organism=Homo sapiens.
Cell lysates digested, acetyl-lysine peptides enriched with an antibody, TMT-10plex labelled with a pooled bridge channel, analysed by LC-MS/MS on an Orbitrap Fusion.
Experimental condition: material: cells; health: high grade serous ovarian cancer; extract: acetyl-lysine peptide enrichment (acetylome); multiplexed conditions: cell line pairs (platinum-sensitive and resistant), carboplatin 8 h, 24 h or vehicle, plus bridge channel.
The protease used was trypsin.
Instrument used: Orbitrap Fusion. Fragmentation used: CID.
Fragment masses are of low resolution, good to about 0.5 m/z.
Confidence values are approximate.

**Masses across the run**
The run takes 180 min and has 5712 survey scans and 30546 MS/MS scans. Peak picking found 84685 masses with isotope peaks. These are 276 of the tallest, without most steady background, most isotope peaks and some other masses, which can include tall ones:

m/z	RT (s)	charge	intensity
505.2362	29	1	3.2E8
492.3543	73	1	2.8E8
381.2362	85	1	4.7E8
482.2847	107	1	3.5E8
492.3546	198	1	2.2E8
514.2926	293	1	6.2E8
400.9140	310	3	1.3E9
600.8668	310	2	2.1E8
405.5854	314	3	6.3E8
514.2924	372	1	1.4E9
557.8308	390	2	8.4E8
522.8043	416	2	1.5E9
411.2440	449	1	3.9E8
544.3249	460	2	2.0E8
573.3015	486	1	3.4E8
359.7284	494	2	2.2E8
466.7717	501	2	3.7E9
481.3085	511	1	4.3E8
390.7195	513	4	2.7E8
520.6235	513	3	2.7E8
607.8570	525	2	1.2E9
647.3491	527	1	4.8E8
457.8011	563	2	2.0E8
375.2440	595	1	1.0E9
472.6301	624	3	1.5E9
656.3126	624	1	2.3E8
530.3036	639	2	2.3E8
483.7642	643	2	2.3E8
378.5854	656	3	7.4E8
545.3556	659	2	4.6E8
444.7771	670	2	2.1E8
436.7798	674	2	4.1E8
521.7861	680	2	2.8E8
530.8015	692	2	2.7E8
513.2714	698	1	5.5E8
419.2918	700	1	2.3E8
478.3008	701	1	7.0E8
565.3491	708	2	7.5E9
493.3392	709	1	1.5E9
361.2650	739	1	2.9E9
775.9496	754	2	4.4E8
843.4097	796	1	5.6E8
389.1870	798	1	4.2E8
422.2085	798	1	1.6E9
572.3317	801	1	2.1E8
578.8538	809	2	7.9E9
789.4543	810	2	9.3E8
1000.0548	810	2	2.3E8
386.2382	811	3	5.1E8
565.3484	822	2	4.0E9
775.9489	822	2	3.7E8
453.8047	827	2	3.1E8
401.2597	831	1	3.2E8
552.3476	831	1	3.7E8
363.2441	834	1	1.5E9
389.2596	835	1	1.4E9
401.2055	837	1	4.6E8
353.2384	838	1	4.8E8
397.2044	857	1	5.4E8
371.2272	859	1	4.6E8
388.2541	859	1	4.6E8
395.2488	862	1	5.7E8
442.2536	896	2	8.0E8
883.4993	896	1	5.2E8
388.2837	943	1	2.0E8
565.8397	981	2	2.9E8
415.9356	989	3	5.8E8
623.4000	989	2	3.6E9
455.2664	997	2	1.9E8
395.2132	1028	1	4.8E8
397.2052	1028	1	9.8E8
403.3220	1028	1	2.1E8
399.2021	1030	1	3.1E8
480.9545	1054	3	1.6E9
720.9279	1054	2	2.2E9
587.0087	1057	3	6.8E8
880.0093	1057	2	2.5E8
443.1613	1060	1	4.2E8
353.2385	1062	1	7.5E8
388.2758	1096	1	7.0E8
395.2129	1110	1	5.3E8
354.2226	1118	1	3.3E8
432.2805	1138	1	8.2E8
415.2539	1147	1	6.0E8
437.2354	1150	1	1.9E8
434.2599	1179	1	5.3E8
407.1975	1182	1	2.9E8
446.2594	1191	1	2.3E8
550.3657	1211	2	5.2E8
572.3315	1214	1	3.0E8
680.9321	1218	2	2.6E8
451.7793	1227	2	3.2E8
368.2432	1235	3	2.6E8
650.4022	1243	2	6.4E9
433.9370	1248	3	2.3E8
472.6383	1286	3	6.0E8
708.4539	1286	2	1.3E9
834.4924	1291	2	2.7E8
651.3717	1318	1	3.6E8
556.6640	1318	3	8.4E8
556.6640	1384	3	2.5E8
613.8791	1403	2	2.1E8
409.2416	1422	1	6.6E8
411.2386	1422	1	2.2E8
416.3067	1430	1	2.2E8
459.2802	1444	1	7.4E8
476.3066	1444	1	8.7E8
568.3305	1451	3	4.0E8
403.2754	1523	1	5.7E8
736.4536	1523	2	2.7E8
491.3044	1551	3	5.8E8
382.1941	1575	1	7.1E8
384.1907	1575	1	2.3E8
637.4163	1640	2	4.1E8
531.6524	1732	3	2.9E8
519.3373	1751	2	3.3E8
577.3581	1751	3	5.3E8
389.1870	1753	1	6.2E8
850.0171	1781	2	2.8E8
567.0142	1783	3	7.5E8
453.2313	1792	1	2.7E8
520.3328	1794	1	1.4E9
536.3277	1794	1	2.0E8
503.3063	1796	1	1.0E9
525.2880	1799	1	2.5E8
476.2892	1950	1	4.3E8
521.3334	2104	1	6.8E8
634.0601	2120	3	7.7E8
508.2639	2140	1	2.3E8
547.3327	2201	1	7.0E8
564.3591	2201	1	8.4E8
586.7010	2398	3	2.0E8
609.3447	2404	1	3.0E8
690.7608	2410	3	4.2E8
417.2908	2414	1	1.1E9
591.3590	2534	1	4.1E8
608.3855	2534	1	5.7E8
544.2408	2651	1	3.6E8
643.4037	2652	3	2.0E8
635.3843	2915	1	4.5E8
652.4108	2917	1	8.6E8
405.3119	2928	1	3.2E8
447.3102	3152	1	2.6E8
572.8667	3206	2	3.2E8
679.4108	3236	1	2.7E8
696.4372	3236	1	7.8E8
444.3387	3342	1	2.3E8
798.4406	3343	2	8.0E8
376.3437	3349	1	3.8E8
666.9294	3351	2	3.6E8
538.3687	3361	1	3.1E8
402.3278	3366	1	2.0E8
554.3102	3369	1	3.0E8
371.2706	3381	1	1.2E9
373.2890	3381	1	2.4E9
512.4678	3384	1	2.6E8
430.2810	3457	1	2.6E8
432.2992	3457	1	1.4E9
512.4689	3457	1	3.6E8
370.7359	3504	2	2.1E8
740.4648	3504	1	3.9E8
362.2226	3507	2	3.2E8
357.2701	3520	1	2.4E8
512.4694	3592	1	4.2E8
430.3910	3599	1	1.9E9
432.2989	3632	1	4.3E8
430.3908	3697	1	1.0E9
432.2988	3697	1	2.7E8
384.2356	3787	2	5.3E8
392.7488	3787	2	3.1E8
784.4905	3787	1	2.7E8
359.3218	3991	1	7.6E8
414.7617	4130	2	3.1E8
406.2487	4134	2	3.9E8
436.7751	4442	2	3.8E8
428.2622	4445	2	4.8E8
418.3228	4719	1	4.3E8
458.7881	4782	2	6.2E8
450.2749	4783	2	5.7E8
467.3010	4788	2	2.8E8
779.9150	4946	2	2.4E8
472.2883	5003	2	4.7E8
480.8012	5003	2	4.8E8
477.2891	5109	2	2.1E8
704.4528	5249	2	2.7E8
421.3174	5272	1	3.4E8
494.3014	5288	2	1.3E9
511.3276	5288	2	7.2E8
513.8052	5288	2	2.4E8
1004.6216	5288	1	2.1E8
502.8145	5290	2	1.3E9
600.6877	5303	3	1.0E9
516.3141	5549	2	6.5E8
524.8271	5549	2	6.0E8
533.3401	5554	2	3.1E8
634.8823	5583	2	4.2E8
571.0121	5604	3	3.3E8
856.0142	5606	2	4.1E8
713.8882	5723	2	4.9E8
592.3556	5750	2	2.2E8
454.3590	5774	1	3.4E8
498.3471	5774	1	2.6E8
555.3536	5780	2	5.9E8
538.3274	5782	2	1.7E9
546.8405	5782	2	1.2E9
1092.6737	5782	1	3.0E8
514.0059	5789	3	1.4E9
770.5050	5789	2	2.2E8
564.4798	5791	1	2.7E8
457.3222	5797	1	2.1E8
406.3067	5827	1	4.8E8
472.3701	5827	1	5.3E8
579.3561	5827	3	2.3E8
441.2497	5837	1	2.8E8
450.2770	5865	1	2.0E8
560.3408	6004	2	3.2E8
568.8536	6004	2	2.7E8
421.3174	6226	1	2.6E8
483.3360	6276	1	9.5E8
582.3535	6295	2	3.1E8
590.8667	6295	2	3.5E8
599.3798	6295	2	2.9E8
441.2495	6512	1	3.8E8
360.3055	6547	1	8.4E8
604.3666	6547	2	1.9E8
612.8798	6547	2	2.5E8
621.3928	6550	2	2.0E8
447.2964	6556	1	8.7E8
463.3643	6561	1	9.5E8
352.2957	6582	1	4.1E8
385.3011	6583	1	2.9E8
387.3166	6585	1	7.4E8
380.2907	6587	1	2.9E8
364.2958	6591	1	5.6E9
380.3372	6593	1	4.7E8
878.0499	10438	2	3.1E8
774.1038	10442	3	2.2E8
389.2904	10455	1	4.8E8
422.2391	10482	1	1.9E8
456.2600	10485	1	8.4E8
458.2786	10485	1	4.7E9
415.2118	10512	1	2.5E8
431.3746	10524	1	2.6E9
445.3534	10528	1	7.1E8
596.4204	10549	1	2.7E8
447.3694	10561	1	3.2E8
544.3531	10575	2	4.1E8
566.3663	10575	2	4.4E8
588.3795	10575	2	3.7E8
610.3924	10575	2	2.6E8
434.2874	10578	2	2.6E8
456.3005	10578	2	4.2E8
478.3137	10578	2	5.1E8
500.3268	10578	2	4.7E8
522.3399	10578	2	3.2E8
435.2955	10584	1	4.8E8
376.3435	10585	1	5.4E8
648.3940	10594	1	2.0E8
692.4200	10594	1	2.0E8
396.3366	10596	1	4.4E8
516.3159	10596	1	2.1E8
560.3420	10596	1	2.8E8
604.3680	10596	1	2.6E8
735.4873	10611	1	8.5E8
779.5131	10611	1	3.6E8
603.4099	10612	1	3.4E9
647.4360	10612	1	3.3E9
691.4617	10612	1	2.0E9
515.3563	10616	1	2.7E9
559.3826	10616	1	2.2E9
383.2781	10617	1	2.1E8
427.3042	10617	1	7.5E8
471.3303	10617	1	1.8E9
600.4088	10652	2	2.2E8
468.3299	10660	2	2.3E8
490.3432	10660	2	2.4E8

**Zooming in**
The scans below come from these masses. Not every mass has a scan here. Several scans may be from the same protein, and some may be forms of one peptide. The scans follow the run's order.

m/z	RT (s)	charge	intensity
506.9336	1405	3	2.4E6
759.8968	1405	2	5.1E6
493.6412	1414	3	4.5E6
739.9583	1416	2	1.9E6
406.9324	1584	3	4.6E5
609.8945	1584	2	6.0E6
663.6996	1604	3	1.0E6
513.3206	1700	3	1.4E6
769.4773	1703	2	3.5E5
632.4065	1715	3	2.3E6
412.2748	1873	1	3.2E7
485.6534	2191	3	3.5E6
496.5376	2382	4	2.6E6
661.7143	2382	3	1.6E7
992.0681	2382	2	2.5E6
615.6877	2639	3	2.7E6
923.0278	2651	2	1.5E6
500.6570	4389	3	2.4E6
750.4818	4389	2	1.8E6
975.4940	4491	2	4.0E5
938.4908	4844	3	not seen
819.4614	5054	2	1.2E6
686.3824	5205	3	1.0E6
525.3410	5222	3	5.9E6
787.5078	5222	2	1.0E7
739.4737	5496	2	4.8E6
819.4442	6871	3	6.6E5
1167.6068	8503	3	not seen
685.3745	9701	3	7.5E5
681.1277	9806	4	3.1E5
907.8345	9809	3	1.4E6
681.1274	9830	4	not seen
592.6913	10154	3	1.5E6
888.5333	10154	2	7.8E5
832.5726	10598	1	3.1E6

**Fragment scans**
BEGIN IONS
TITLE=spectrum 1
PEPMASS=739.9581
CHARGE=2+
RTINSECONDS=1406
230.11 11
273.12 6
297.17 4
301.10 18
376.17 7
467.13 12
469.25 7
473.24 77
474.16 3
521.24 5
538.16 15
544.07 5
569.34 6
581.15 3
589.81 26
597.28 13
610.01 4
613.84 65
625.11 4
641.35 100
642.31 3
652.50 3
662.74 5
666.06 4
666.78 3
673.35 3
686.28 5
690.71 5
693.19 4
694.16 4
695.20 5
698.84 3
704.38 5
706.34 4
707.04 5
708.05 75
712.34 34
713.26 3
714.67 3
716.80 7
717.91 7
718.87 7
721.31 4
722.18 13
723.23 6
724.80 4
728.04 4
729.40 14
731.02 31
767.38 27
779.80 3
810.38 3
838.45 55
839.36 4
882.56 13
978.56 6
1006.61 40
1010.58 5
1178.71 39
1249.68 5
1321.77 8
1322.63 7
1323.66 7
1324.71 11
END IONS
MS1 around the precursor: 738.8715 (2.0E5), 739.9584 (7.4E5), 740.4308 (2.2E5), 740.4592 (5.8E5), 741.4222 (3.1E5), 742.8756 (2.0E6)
Identified fragments: y4 = 641.35, y2 = 473.24, b6 = 838.45, b8 = 1006.61, y9 = 1178.71, y5 = 712.34, prec-H2O^2 = 731.02, b5 = 767.38, y9^2 = 589.81, b1 = 301.10, y6 = 882.56, b4 = 597.28, b3 = 469.25, y1 = 376.17, a1 = 273.12, a4 = 569.34, a8 = 978.56, y7 = 1010.58, b6 M+1 = 839.36, y4 M+1 = 642.31, y2 M+1 = 474.16, y5 M+1 = 713.26
Candidate: (tmt)-APAQK(ac)APAPK(tmt) (0.99)
Protein: Large ribosomal subunit protein eL14 (RPL14, P50914)

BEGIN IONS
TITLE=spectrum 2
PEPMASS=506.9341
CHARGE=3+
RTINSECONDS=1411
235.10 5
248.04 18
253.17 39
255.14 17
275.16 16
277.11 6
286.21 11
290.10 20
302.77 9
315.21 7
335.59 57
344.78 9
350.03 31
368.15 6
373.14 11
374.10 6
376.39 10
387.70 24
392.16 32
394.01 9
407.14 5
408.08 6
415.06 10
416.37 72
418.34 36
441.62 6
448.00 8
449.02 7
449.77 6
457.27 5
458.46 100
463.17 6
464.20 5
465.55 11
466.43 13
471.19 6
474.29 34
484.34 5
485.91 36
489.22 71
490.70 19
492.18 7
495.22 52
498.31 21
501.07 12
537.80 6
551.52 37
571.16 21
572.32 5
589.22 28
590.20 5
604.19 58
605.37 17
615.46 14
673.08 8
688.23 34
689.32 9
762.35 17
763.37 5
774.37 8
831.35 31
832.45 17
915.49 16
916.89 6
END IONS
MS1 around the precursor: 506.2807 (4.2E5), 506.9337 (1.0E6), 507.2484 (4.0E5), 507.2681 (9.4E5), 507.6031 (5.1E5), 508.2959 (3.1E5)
Identified fragments: b7^2 = 458.46, y6^2 = 416.37, y4 = 604.19, b5-H2O^2 = 335.59, b8^2 = 551.52, a3 = 474.29, b5 = 688.23, y6 = 831.35, b4 = 589.22, y5^2 = 387.70, b4-H2O = 571.16, y2 = 290.10, y6 M+1 = 832.45, y4 M+1 = 605.37, b7 = 915.49, b9^2 = 615.46, prec-H2O^3 = 501.07, y7^2 = 465.55, b6^2 = 373.14, b2 = 415.06, b5 M+1 = 689.32, b5^2 = 344.78, y4^2 = 302.77, b10^2 = 673.08, y5 = 774.37, b4 M+1 = 590.20
Candidate: (tmt)-ANSSVGK(ac)WQDR (0.99)
Protein: Pre-mRNA 3'-end-processing factor FIP1 (FIP1L1, Q6UN15)

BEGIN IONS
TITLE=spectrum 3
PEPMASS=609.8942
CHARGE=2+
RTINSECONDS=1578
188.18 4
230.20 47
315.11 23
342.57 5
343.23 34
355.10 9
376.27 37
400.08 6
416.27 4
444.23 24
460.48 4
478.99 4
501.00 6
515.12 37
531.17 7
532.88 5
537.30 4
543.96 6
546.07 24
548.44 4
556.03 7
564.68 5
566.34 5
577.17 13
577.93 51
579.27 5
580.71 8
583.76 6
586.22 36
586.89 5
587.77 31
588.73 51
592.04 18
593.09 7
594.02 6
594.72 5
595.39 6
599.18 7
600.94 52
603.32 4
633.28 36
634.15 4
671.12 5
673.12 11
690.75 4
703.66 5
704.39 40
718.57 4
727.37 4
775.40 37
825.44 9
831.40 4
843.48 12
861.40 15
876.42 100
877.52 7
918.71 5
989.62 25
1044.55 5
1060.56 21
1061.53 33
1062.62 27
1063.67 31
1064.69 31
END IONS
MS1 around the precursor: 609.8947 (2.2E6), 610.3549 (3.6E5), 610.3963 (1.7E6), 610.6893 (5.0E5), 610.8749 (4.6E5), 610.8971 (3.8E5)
Identified fragments: y6 = 876.42, prec-H2O^2 = 600.94, y4 = 704.39, y1 = 376.27, y5 = 775.40, b3 = 515.12, b4 = 586.22, y3 = 633.28, b1 = 343.23, b2 = 444.23, a1 = 315.11, b6 = 843.48, b6-H2O = 825.44, y6 M+1 = 877.52, y3 M+1 = 634.15, a2 = 416.27
Candidate: (tmt)-ITAASK(ac)K(tmt) (0.99)
Protein: Large ribosomal subunit protein eL14 (RPL14, P50914)

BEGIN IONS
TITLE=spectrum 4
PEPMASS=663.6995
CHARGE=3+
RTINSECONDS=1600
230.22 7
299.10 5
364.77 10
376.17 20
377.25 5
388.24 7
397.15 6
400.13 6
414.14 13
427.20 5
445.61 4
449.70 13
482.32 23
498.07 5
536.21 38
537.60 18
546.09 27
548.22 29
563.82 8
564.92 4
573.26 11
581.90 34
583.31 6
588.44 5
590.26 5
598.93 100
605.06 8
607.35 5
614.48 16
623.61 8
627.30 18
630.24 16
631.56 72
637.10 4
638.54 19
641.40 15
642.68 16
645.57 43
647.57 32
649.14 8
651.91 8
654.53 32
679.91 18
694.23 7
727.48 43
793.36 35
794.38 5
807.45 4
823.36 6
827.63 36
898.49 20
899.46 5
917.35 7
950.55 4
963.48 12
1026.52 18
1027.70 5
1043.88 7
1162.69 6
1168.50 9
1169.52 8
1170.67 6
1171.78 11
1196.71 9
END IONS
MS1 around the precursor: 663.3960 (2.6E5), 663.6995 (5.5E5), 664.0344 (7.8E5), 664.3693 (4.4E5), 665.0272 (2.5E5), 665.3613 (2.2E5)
Identified fragments: b9^2 = 598.93, y8^2 = 631.56, b11^2 = 727.48, y2 = 536.21, b6 = 827.63, y4 = 793.36, y7^2 = 581.90, y6^2 = 546.09, y5^2 = 482.32, y1 = 376.17, b7 = 898.49, b8 = 1026.52, y9^2 = 679.91, b7^2 = 449.70, b6^2 = 414.14, y5 = 963.48, y7-NH3^2 or y7-H2O^2 = 573.26, y6^3 or b5^2 = 364.77, b9 = 1196.71, y7 = 1162.69, y4^2 = 397.15, y1 M+1 = 377.25, y4 M+1 = 794.38, b7 M+1 = 899.46, b8 M+1 = 1027.70, b12^2 = 807.45
Candidate: (tmt)-SVSQPVAQK(ac)QEC(cam)K(tmt) (0.99)
Protein: Probable JmjC domain-containing histone demethylation protein 2C (JMJD1C, Q15652)

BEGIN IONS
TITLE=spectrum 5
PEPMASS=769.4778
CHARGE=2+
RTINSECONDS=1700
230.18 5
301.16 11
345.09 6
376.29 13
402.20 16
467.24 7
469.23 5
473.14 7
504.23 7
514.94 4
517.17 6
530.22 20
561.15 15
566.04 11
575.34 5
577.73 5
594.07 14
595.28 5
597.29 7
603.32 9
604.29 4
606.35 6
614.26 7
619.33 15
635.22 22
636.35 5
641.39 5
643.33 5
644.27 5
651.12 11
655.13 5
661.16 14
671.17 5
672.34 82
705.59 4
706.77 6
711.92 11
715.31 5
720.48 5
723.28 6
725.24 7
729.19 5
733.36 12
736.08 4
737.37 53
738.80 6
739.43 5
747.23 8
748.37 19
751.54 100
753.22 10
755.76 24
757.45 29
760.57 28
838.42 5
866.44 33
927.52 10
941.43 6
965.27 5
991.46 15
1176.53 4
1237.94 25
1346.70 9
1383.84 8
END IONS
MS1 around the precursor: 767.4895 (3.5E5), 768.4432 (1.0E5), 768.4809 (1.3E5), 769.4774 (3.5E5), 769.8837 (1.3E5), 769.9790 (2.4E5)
Identified fragments: y4 = 672.34, b6 = 866.44, prec-H2O^2 = 760.57, y9^2 = 619.33, y1 = 376.29, b1 = 301.16, b4 = 597.29, y2 = 504.23, y6 = 941.43, a5 = 739.43, y3 = 575.34, b3 = 469.23
Candidate: (tmt)-APAQK(ac)VPAQK(tmt) (0.99)
Protein: Large ribosomal subunit protein eL14 (RPL14, P50914)

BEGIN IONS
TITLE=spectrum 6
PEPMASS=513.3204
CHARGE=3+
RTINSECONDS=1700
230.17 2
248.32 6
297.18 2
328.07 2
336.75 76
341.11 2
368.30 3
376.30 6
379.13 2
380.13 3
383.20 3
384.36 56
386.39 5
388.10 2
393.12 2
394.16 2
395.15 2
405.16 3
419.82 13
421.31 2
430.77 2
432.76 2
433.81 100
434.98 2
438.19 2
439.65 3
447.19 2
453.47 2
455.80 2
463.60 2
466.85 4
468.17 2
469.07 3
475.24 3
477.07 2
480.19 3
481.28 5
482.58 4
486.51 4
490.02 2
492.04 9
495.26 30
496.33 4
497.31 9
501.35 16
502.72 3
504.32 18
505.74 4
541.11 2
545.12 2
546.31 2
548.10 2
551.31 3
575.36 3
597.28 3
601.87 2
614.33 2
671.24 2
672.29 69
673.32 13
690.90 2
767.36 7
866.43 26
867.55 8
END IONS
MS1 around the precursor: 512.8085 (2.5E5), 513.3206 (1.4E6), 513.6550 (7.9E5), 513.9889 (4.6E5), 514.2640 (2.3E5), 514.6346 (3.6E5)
Same neutral mass as scan 5, at another charge and at about the same time. The peaks in common include that scan's b4, b6, y1, y2, y3 and y4.
Identified fragments: b6^2 = 433.81, y4^2 = 336.75, y4 = 672.29, b5^2 = 384.36, b6 = 866.43, y2 = 504.32, y4 M+1 = 673.32, b6 M+1 = 867.55, b5 = 767.36, y1 = 376.30, y5^2 = 386.39, b4 = 597.28, b2-H2O = 380.13, y3 = 575.36
Candidate: (tmt)-APAQK(ac)VPAQK(tmt) (0.99)
Protein: Large ribosomal subunit protein eL14 (RPL14, P50914)

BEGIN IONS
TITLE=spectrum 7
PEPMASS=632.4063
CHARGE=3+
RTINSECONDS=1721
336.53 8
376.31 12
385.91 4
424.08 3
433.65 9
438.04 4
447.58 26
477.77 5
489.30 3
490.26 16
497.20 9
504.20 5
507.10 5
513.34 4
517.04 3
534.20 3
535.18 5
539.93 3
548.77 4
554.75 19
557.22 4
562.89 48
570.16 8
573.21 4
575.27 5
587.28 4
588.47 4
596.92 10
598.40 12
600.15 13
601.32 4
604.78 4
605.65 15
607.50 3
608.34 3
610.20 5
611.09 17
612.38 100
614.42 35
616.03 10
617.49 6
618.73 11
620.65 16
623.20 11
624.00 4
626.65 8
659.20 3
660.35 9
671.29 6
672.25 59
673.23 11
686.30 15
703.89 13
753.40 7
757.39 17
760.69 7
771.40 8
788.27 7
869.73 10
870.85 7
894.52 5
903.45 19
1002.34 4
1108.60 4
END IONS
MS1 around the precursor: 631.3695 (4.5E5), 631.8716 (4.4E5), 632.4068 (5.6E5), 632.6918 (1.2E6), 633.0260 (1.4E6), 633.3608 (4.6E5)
Relative to scan 5, this peptide measures about 357.26 Da heavier. Shared peaks include scan 5's y1, y2, y3 and y4.
Identified fragments: b7^2 = 612.38, y4 = 672.25, b6^2 = 562.89, y1 = 376.31, y4 M+1 = 673.23, y5 = 771.40, b10^2 = 760.69, y2 = 504.20, b5^2 = 477.77, y3 = 575.27, b1 = 587.28
Candidate: (tmt)-K(tmt)APAQK(ac)VPAQK(tmt) (0.99)
Protein: Large ribosomal subunit protein eL14 (RPL14, P50914)

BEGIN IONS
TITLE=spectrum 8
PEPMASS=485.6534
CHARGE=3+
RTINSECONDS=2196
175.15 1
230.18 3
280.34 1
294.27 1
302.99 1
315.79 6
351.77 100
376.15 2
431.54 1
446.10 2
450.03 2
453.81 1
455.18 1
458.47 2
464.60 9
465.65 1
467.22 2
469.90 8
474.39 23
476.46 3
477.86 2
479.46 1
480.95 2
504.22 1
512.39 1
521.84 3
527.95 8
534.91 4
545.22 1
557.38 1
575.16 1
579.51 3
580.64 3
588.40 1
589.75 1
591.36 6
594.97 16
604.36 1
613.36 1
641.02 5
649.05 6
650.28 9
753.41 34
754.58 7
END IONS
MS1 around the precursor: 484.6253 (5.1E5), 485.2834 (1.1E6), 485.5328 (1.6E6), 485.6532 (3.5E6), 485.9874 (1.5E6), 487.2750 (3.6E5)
Identified fragments: b2^2 = 351.77, y6 = 753.41, y6 M+1 = 754.58, b6^2 = 591.36, b7^2 = 641.02, b5^2 = 534.91
Candidate: (tmt)-K(tmt)DPVK(ac)IVR (0.95)
Protein: Malignant T-cell-amplified sequence 1 (MCTS1, Q9ULC4) (or a close relative)

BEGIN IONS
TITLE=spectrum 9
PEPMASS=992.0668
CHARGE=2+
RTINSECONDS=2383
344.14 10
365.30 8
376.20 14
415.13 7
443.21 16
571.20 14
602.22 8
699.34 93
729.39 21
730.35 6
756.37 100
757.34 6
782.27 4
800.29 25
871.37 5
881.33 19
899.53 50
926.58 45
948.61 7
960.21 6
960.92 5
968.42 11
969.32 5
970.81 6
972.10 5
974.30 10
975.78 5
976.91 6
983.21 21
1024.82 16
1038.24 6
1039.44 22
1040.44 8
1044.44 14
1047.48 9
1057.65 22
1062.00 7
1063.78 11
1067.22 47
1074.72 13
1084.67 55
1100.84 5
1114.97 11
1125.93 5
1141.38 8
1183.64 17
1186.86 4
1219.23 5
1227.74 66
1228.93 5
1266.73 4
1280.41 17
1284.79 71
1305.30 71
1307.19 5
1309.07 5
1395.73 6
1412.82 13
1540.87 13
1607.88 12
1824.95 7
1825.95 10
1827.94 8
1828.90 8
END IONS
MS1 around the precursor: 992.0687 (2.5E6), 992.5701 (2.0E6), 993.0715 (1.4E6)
Identified fragments: y5 = 756.37, y4 or b4 = 699.34, y10 = 1284.79, b9 = 1227.74, y8 = 1084.67, b6 = 899.53, y6 = 926.58, b5 = 800.29, b8 = 1057.65, b8-H2O = 1039.44, prec-H2O^2 = 983.21, b6-H2O = 881.33, y9 = 1183.64, b2 = 443.21, b3 = 571.20, y1 = 376.20, y12 = 1540.87, y11 = 1412.82, b13 = 1607.88, b7-H2O = 968.42, b1 = 344.14, y3 = 602.22, a2 = 415.13, y11-NH3 = 1395.73, y5 M+1 = 757.34, b7-H2O M+1 = 969.32, b9 M+1 = 1228.93, a6 = 871.37, b5-H2O = 782.27
Candidate: (tmt)-NVQQTVSAK(ac)GPPEK(tmt) (0.99)
Protein: Mediator of RNA polymerase II transcription subunit 6 (MED6, O75586)

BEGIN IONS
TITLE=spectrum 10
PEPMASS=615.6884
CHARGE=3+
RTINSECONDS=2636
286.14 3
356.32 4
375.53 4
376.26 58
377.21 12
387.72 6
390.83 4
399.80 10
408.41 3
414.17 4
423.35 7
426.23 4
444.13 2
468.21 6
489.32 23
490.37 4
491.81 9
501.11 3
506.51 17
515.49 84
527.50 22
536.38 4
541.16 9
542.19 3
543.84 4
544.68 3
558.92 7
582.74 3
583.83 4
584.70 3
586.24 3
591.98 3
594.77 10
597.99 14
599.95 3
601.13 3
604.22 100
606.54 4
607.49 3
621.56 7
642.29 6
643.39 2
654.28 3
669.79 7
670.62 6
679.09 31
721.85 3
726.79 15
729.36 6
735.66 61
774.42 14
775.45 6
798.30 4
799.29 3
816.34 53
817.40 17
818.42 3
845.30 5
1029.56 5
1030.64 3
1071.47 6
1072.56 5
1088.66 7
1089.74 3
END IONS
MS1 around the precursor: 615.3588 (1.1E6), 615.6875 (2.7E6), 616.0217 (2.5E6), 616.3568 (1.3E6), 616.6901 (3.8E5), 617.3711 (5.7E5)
Identified fragments: y3 = 604.22, y7^2 = 515.49, b13^2 = 735.66, y1 = 376.26, b7 = 816.34, b12^2 = 679.09, y2 = 489.32, b10-H2O^2 = 527.50, y7-H2O^2 = 506.51, b7 M+1 = 817.40, b13-NH3^2 or b13-H2O^2 = 726.79, y4 = 774.42, y1 M+1 = 377.21, b7-H2O^2 = 399.80, b9-H2O^2 = 491.81, y8^2 = 558.92, b10 = 1071.47, y4^2 = 387.72, b6 = 729.36, b5 = 642.29, y4 M+1 = 775.45, y7 = 1029.56, b10 M+1 = 1072.56, y2 M+1 = 490.37, b2 = 414.17, y7 M+1 = 1030.64, b5 M+1 = 643.39
Candidate: (tmt)-ALGGNSSPSAK(ac)DIK(tmt) (0.99)
Protein: Large ribosomal subunit protein P2 (RPLP2, P05387)

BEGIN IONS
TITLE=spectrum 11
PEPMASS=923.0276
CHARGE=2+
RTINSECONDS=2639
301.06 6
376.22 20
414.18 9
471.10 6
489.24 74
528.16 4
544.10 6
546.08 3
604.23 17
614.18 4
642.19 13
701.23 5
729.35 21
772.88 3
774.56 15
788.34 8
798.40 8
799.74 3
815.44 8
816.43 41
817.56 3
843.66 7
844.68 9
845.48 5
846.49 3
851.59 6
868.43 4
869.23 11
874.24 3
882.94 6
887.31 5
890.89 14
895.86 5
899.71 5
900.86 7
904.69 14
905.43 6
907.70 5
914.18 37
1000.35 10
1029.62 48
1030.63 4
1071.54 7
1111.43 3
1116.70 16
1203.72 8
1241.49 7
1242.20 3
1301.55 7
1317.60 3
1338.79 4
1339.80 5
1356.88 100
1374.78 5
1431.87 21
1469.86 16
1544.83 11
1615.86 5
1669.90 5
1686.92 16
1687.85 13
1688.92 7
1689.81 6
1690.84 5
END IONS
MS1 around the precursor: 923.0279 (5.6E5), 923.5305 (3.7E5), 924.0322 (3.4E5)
The same neutral mass as scan 10, in a different charge state and at about the same time. Recurring here: that scan's b6, b7, b10, y1, y2, y3, y4 and y7.
Identified fragments: b12 = 1356.88, y2 = 489.24, y7 = 1029.62, b7 = 816.43, prec-H2O^2 = 914.18, b6 = 729.35, y12 = 1431.87, y1 = 376.22, y3 = 604.23, y8 = 1116.70, b13 = 1469.86, y4 = 774.56, b5 = 642.19, y13 = 1544.83, b9 = 1000.35, b2 = 414.18, y9 = 1203.72, b7-H2O = 798.40, a7 = 788.34, b10 = 1071.54, b11 = 1241.49, b1 = 301.06, b12-NH3 = 1339.80, y11 = 1374.78, y7 M+1 = 1030.63, b12-H2O = 1338.79, b4 = 528.16, y10 = 1317.60, b7 M+1 = 817.56, y13^2 = 772.88
Candidate: (tmt)-ALGGNSSPSAK(ac)DIK(tmt) (0.99)
Protein: Large ribosomal subunit protein P2 (RPLP2, P05387)

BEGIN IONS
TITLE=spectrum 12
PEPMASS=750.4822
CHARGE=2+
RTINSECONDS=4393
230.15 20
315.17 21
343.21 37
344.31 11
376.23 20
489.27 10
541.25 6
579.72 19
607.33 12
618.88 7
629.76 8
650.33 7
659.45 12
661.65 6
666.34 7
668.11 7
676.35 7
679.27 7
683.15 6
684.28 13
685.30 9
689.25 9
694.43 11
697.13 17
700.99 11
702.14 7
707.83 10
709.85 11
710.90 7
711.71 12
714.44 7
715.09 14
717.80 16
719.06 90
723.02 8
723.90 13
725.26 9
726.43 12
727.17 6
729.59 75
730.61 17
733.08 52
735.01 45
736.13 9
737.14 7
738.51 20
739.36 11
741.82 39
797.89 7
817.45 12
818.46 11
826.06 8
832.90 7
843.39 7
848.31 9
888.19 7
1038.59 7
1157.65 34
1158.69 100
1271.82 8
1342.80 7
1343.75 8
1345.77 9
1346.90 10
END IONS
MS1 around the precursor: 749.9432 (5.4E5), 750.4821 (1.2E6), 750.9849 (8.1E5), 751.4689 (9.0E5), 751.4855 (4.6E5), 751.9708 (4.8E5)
Identified fragments: prec-H2O^2 = 741.82, b1 = 343.21, y9 = 1157.65, a1 = 315.17, y1 = 376.23, y3 = 659.45, y5 = 817.45, y2 = 489.27, b5-NH3 = 666.34
Candidate: (tmt)-LPSGVSAK(ac)LK(tmt) (0.99)
Protein: RRP12-like protein (RRP12, Q5JTH9)

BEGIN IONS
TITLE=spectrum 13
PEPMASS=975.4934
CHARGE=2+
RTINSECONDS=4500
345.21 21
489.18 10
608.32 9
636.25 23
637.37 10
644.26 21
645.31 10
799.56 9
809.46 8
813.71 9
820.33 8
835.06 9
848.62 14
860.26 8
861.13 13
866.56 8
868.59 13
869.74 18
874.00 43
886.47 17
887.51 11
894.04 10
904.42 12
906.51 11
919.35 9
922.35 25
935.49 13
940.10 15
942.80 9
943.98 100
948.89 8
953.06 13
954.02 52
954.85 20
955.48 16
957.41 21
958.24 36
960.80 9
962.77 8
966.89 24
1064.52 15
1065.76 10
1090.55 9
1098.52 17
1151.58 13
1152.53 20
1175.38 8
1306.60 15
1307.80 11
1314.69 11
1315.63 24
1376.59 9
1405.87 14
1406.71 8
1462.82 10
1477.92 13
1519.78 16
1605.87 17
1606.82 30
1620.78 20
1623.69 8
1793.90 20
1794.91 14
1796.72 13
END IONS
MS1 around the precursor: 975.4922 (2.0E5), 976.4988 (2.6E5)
Identified fragments: b4 = 636.25, y2 = 345.21, y5 = 644.26, b13 = 1605.87, b6 = 886.47, b10 = 1306.60, y9 = 1064.52, y10 = 1151.58, y11 = 1314.69, b6 M+1 = 887.51, y5 M+1 = 645.31, b3 = 489.18, b4 M+1 = 637.37, a4 = 608.32, b8 = 1090.55, y7 = 860.26
Candidate: (tmt)-TTGFYSGFSEVAEK(ac)R (0.99)
Protein: AT-rich interactive domain-containing protein 4B (ARID4B, Q4LE39)

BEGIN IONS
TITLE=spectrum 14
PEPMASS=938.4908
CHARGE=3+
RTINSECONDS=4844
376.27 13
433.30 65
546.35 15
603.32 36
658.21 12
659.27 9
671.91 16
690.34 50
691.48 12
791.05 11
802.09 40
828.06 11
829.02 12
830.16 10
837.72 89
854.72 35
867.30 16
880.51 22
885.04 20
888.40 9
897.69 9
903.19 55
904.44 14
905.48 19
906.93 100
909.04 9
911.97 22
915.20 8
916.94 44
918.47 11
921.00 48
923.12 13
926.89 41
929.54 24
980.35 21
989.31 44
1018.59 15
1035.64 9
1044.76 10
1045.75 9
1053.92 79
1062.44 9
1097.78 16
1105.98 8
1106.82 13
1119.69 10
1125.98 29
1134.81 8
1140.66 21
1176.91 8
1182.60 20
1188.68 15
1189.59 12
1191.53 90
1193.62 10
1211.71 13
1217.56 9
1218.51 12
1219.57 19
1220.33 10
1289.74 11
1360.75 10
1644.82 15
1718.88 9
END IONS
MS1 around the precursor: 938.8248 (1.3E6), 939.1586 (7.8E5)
Identified fragments: y20^2 or b20^2 = 1191.53, b13^2 or y6 = 837.72, y2 = 433.30, y5 = 690.34, b16^2 = 989.31, b12^2 = 802.09, y4 = 603.32, b15-H2O^2 = 929.54, y9 = 1140.66, b21^2 = 1219.57, b8 = 1188.68, b7 = 1018.59, y3 = 546.35, y1 = 376.27, y10 = 1211.71, y5 M+1 = 691.48, b8 M+1 = 1189.59, b9 = 1289.74, b10 = 1360.75, y10-H2O = 1193.62, b17^2 = 1062.44, y8-H2O = 1035.64, b18^2 = 1105.98, b19^2 = 1134.81
Candidate: (tmt)-TTQETIDK(ac)TANQASDTFSGIGK(tmt) (0.99)
Protein: Adipogenesis regulatory factor (ADIRF, Q15847)

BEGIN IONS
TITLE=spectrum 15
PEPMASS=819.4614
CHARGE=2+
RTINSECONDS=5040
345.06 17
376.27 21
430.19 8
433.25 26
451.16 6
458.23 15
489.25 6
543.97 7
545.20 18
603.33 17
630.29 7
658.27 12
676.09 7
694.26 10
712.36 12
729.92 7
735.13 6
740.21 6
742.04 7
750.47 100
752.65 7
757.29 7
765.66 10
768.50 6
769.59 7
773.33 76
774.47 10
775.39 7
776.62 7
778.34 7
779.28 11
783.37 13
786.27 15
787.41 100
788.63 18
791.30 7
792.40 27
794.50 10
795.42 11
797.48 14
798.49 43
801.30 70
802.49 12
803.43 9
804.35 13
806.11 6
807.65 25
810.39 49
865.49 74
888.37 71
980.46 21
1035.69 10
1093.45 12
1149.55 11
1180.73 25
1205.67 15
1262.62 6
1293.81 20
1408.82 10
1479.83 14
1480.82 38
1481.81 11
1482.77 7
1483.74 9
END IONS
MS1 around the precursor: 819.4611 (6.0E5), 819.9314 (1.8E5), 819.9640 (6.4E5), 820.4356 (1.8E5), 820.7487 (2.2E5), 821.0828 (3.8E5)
Identified fragments: y4 = 750.47, b5 = 773.33, y5 = 865.49, b6 = 888.37, prec-H2O^2 = 810.39, y2 = 433.25, y8 = 1180.73, y1 = 376.27, y6 = 980.46, y9 = 1293.81, b3 = 545.20, y3 = 603.33, b1 = 345.06, b8 = 1205.67, b2 = 458.23, y7 = 1093.45, b4 = 658.27, b5 M+1 = 774.47, a2 = 430.19, a4 = 630.29, b9 = 1262.62
Candidate: (tmt)-DLSLDDFK(ac)GK(tmt) (0.99)
Protein: Thioredoxin-dependent peroxide reductase, mitochondrial (PRDX3, P30048)

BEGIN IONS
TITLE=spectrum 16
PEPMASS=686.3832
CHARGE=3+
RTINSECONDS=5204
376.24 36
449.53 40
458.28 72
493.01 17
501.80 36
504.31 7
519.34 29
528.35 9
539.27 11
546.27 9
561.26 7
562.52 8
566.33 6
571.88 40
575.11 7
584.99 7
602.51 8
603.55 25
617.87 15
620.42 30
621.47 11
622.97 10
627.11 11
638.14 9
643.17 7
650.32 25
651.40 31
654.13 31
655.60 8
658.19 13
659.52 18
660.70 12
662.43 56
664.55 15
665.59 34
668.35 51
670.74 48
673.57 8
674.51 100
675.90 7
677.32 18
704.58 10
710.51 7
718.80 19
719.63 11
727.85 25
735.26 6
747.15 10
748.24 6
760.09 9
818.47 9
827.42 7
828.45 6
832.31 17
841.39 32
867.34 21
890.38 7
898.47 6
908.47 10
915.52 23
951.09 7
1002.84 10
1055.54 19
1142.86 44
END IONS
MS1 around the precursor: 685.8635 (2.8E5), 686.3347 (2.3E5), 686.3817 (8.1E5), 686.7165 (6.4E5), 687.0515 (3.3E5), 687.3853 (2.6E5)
Identified fragments: y6^2 = 458.28, b10-H2O^2 = 668.35, b8^2 = 571.88, y7^2 = 501.80, y1 = 376.24, b13^2 = 841.39, b9^2 = 620.42, b7-H2O^2 = 519.34, b11^2 = 727.85, y6 = 915.52, b11-H2O^2 = 718.80, b7 = 1055.54, b10^2 = 677.32, b6 = 908.47, b7^2 or y2-H2O = 528.35, y2 = 546.27, y5 = 818.47, b6-H2O = 890.38, y6-NH3 = 898.47
Candidate: (tmt)-LTFDTTFSPNTGK(ac)K(tmt) (0.99)
Protein: Non-selective voltage-gated ion channel VDAC2 (VDAC2, P45880)

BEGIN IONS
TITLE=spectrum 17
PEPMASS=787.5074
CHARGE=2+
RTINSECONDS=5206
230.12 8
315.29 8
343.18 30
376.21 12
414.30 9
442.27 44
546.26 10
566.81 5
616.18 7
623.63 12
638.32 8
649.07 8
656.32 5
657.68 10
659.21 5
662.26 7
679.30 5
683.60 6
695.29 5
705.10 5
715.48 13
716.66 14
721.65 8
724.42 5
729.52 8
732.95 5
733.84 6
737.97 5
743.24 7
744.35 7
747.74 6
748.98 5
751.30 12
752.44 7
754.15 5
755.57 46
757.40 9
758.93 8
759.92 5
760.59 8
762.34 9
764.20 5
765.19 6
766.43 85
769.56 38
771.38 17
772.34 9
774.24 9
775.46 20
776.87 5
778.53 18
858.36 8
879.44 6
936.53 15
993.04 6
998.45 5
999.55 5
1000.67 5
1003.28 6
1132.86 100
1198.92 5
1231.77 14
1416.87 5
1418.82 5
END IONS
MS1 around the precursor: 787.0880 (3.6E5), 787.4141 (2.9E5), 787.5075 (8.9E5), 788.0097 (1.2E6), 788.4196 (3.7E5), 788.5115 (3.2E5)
Identified fragments: y8 = 1132.86, b2 = 442.27, b1 = 343.18, prec-H2O^2 = 778.53, y6 = 936.53, y9 = 1231.77, y1 = 376.21, y2 = 546.26, a2 = 414.30, b6 = 858.36, a1 = 315.29, b4 = 638.32, y5 = 879.44, a8 = 1000.67, y8^2 = 566.81, b5 = 695.29
Candidate: (tmt)-LVPVGYGIK(ac)K(tmt) (0.99)
Protein: Elongation factor 1-beta (EEF1B2, P24534)

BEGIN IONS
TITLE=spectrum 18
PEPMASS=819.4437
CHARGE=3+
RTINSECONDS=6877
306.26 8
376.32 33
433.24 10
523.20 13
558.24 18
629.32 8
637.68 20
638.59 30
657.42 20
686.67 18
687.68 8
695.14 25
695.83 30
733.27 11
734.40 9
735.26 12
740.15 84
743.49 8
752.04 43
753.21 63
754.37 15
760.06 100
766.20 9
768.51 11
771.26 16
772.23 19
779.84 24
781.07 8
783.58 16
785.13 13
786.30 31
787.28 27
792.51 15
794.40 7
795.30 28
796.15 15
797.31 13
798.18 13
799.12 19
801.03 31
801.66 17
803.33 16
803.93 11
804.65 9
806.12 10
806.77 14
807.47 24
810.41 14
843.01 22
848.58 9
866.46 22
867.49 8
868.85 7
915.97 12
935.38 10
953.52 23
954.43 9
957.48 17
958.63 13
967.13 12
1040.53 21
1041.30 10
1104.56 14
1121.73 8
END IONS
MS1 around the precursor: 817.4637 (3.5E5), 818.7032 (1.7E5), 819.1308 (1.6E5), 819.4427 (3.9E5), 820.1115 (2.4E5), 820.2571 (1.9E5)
Identified fragments: y4 = 753.21, b12^2 = 752.04, y1 = 376.32, b11^2 = 695.83, y6 = 953.52, y5 = 866.46, y12^2 or b14-H2O^2 = 843.01, b17^2 = 1040.53, b5 = 657.42, b8 = 957.48, y4 M+1 = 754.37, b9 = 1104.56, b8 M+1 = 958.63, b16^2 = 967.13, y6 M+1 = 954.43, y5 M+1 = 867.49
Candidate: (tmt)-GTAVVNGEFK(ac)DLSLDDFK(tmt) picked at isotope +1 (0.99)
Protein: Thioredoxin-dependent peroxide reductase, mitochondrial (PRDX3, P30048)

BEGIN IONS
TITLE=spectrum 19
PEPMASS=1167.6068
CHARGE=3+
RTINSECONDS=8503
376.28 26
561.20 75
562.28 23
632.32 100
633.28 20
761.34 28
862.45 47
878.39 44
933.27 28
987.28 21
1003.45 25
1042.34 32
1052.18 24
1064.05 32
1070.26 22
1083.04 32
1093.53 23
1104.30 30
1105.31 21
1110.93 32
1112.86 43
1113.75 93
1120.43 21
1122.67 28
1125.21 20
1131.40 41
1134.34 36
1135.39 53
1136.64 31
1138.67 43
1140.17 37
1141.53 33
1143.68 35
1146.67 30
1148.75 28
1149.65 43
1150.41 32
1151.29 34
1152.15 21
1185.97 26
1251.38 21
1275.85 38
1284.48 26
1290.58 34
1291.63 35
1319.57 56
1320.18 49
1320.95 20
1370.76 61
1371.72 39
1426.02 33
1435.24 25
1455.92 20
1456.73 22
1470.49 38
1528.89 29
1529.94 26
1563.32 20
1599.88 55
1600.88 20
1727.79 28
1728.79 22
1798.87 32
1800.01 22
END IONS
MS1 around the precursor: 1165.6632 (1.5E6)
Identified fragments: y4 = 632.32, b21^2 = 1113.75, y3 = 561.20, b26^2 = 1370.76, b25^2 = 1320.18, y6 = 862.45, b24-H2O^2 or y10 = 1275.85, b28^2 = 1470.49, b20^2 = 1064.05, y5 = 761.34, y1 = 376.28, b24^2 = 1284.48, b27^2 = 1435.24, y3 M+1 = 562.28, y4 M+1 = 633.28
Candidate: (tmt)-Q(deam)QVEGTAQEAVSAAGAAAQQVVDQATEAGQK(tmt) (0.55); (tmt)-QQVEGTAQ(deam)EAVSAAGAAAQQVVDQATEAGQK(tmt) (0.10); (tmt)-QQ(deam)VEGTAQEAVSAAGAAAQQVVDQATEAGQK(tmt) (0.10); (tmt)-QQVEGTAQEAVSAAGAAAQQVVDQATEAGQK(tmt) picked at isotope +1 (0.05)
Protein: Adipogenesis regulatory factor (ADIRF, Q15847), if the peptide is right

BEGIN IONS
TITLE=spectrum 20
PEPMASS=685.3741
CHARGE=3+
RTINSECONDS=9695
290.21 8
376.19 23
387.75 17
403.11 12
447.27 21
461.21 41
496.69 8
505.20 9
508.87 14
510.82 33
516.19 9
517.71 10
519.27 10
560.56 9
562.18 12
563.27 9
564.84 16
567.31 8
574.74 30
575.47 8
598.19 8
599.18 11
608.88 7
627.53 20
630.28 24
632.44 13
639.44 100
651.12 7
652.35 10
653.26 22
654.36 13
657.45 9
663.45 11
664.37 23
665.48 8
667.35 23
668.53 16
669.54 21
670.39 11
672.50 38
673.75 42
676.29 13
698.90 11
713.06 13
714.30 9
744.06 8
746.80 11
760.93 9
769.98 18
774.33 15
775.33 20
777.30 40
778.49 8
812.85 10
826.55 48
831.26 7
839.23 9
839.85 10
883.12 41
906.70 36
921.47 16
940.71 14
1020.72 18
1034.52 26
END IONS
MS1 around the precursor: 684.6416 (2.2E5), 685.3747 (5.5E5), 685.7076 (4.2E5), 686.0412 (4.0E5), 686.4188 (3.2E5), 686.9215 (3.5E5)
Identified fragments: b8^2 = 639.44, b11^2 = 826.55, b12^2 = 883.12, b5^2 = 461.21, y6 = 777.30, y7 = 906.70, b6^2 = 510.82, b7^2 = 574.74, y8 = 1034.52, y5 = 630.28, b6 = 1020.72, b10^2 = 769.98, b4^2 = 387.75, b5 = 921.47, b4 = 774.33, b13^2 = 940.71, b9^2 = 713.06, y3 = 403.11, y8^2 = 517.71, y4 = 516.19, y2 = 290.21, y9^2 = 567.31, y6 M+1 = 778.49
Candidate: (tmt)-HFIFFVQEFNLIDR (0.99)
Protein: MOB kinase activator 1A (MOB1A, Q9H8S9) (or a close relative)

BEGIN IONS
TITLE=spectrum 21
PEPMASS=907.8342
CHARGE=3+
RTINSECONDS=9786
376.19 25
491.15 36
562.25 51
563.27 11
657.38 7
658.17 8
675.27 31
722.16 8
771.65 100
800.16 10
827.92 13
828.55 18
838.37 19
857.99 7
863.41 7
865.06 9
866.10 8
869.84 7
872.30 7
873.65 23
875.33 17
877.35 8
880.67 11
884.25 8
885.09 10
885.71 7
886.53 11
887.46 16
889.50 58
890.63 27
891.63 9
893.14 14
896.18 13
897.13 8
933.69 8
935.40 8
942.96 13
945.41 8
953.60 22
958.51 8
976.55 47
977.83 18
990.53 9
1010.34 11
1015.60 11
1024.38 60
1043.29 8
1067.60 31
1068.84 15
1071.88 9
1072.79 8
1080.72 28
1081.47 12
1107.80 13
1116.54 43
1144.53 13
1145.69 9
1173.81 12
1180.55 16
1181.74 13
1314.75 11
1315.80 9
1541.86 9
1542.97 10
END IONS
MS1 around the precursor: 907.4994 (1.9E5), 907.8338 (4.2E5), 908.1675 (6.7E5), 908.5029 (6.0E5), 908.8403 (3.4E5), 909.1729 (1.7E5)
Identified fragments: b13^2 = 771.65, b17^2 = 1024.38, b6 = 889.50, y3 = 562.25, b7 = 976.55, y18^2 or b19^2 = 1116.54, y2 or b3 = 491.15, y4 = 675.27, y7 = 1067.60, b18^2 = 1080.72, b6 M+1 = 890.63, y1 = 376.19, y14^2 = 873.65, y6 = 953.60, y5 = 838.37, y8 = 1180.55, b14^2 = 827.92, y8 M+1 = 1181.74, b16^2 = 942.96, b9 or y19^2 = 1144.53, b20^2 = 1173.81, b11 = 1314.75, y3 M+1 = 563.27, b15^2 = 885.09, b13 = 1541.86, b11 M+1 = 1315.80, b16-H2O^2 = 933.69, b12^2 = 722.16, y6-H2O = 935.40, b7-H2O = 958.51, b6-NH3 = 872.30, y4-H2O = 657.38
Candidate: (tmt)-GFGDLK(ac)SPAGLQVLNDYLADK(tmt) (0.99)
Protein: Elongation factor 1-beta (EEF1B2, P24534)

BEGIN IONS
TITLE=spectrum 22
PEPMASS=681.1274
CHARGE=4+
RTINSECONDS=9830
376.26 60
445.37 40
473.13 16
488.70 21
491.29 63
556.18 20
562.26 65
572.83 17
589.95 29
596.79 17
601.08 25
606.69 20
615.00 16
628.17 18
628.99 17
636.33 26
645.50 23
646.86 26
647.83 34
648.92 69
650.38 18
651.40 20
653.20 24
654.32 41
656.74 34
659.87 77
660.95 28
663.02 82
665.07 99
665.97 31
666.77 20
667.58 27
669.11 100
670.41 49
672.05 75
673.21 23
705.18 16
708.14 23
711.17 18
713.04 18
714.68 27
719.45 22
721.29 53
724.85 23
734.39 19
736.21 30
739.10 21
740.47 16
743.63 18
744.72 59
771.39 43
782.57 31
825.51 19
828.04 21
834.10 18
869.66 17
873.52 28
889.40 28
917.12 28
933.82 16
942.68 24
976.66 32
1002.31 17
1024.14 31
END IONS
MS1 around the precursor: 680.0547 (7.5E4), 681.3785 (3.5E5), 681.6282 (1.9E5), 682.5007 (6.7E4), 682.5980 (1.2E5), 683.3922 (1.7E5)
Same neutral mass as scan 21, at another charge. Recurring here: scan 21's b7, b13^2, b14^2, b16^2, b17^2, y1, y3 and y14^2.
Identified fragments: y3 = 562.26, y2 or b3 = 491.29, y1 = 376.26, y18^3 = 744.72, b13^2 = 771.39, b6^2 = 445.37, b7 = 976.66, b17^2 = 1024.14, b6 = 889.40, y15^2 = 917.12, y14^2 = 873.52, b16^2 = 942.68, b5 = 719.45, b14^2 = 828.04, b12-H2O^2 = 713.04, y16^2 = 1002.31, b9^2 = 572.83
Candidate: (tmt)-GFGDLK(ac)SPAGLQVLNDYLADK(tmt) (0.99)
Protein: Elongation factor 1-beta (EEF1B2, P24534)

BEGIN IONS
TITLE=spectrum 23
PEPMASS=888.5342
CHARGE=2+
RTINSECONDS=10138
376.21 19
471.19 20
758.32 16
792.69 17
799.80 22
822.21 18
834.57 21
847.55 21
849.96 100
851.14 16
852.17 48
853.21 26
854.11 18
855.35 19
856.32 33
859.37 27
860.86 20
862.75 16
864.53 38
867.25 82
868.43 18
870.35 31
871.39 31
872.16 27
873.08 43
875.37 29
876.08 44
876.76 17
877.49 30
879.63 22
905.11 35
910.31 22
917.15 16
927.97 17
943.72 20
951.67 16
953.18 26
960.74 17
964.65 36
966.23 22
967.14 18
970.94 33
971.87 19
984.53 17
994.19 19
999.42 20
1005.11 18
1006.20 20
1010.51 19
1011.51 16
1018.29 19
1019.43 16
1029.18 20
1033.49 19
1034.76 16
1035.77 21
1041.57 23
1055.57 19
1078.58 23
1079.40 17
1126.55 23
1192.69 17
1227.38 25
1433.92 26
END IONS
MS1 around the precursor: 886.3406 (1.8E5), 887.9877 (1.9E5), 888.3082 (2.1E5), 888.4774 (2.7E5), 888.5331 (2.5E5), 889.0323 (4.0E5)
Identified fragments: y8 = 905.11, y13 = 1433.92, b9 = 1126.55, prec-H2O^2 = 879.63, b2 = 471.19, y9 = 1018.29, b8 = 1055.57, b7 = 984.53, y11 = 1192.69, b5 = 758.32, y9 M+1 = 1019.43
Candidate: (tmt)-IQLSSLIAAFQVTR (0.99)
Protein: Replication factor C subunit 5 (RFC5, P40937)

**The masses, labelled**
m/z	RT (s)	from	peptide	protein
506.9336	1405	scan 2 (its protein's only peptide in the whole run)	(tmt)-ANSSVGK(ac)WQDR	FIP1L1 (rests on one peptide)
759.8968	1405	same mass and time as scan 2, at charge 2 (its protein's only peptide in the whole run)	(tmt)-ANSSVGK(ac)WQDR	FIP1L1 (rests on one peptide)
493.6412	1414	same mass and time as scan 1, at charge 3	(tmt)-APAQK(ac)APAPK(tmt)	RPL14
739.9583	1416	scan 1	(tmt)-APAQK(ac)APAPK(tmt)	RPL14
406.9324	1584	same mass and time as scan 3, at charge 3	(tmt)-ITAASK(ac)K(tmt)	RPL14
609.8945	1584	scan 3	(tmt)-ITAASK(ac)K(tmt)	RPL14
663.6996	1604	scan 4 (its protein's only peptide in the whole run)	(tmt)-SVSQPVAQK(ac)QEC(cam)K(tmt)	JMJD1C (rests on one peptide)
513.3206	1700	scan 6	(tmt)-APAQK(ac)VPAQK(tmt)	RPL14
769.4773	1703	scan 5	(tmt)-APAQK(ac)VPAQK(tmt)	RPL14
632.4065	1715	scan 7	(tmt)-K(tmt)APAQK(ac)VPAQK(tmt)	RPL14
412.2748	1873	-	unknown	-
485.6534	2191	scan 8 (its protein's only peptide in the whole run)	(tmt)-K(tmt)DPVK(ac)IVR	MCTS1 (or a close relative) (rests on one peptide)
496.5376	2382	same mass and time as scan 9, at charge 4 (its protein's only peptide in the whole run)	(tmt)-NVQQTVSAK(ac)GPPEK(tmt)	MED6 (rests on one peptide)
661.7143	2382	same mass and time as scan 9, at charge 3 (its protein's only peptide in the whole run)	(tmt)-NVQQTVSAK(ac)GPPEK(tmt)	MED6 (rests on one peptide)
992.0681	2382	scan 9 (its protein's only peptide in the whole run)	(tmt)-NVQQTVSAK(ac)GPPEK(tmt)	MED6 (rests on one peptide)
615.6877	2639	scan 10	(tmt)-ALGGNSSPSAK(ac)DIK(tmt)	RPLP2
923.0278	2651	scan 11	(tmt)-ALGGNSSPSAK(ac)DIK(tmt)	RPLP2
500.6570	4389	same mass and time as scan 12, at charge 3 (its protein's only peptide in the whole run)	(tmt)-LPSGVSAK(ac)LK(tmt)	RRP12 (rests on one peptide)
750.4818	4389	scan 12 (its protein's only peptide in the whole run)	(tmt)-LPSGVSAK(ac)LK(tmt)	RRP12 (rests on one peptide)
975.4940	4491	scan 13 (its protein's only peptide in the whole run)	(tmt)-TTGFYSGFSEVAEK(ac)R	ARID4B (rests on one peptide)
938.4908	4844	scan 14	(tmt)-TTQETIDK(ac)TANQASDTFSGIGK(tmt)	ADIRF
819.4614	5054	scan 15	(tmt)-DLSLDDFK(ac)GK(tmt)	PRDX3
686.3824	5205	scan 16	(tmt)-LTFDTTFSPNTGK(ac)K(tmt)	VDAC2
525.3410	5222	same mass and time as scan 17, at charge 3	(tmt)-LVPVGYGIK(ac)K(tmt)	EEF1B2
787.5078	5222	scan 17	(tmt)-LVPVGYGIK(ac)K(tmt)	EEF1B2
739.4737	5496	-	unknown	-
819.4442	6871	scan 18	(tmt)-GTAVVNGEFK(ac)DLSLDDFK(tmt) picked at isotope +1	PRDX3
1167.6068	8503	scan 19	(tmt)-Q(deam)QVEGTAQEAVSAAGAAAQQVVDQATEAGQK(tmt) (uncertain)	ADIRF, if the peptide is right
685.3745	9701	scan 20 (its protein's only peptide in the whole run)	(tmt)-HFIFFVQEFNLIDR	MOB1A (or a close relative) (rests on one peptide)
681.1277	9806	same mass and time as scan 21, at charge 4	(tmt)-GFGDLK(ac)SPAGLQVLNDYLADK(tmt)	EEF1B2
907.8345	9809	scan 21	(tmt)-GFGDLK(ac)SPAGLQVLNDYLADK(tmt)	EEF1B2
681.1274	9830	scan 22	(tmt)-GFGDLK(ac)SPAGLQVLNDYLADK(tmt)	EEF1B2
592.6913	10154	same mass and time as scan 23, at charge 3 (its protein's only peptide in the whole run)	(tmt)-IQLSSLIAAFQVTR	RFC5 (rests on one peptide)
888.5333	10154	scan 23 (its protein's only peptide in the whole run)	(tmt)-IQLSSLIAAFQVTR	RFC5 (rests on one peptide)
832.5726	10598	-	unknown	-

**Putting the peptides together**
- Scans 1, 3, 5, 6 and 7: 4 peptides of Large ribosomal subunit protein eL14 (RPL14, P50914). These scans cover residues 166-182 and 200-209 of its 215 residues.
- Scans 15 and 18: 2 peptides of Thioredoxin-dependent peroxide reductase, mitochondrial (PRDX3, P30048). These scans cover residues 74-93 of its 256 residues.
- Scans 17, 21 and 22: 2 peptides of Elongation factor 1-beta (EEF1B2, P24534). These scans cover residues 2-22 and 177-186 of its 225 residues.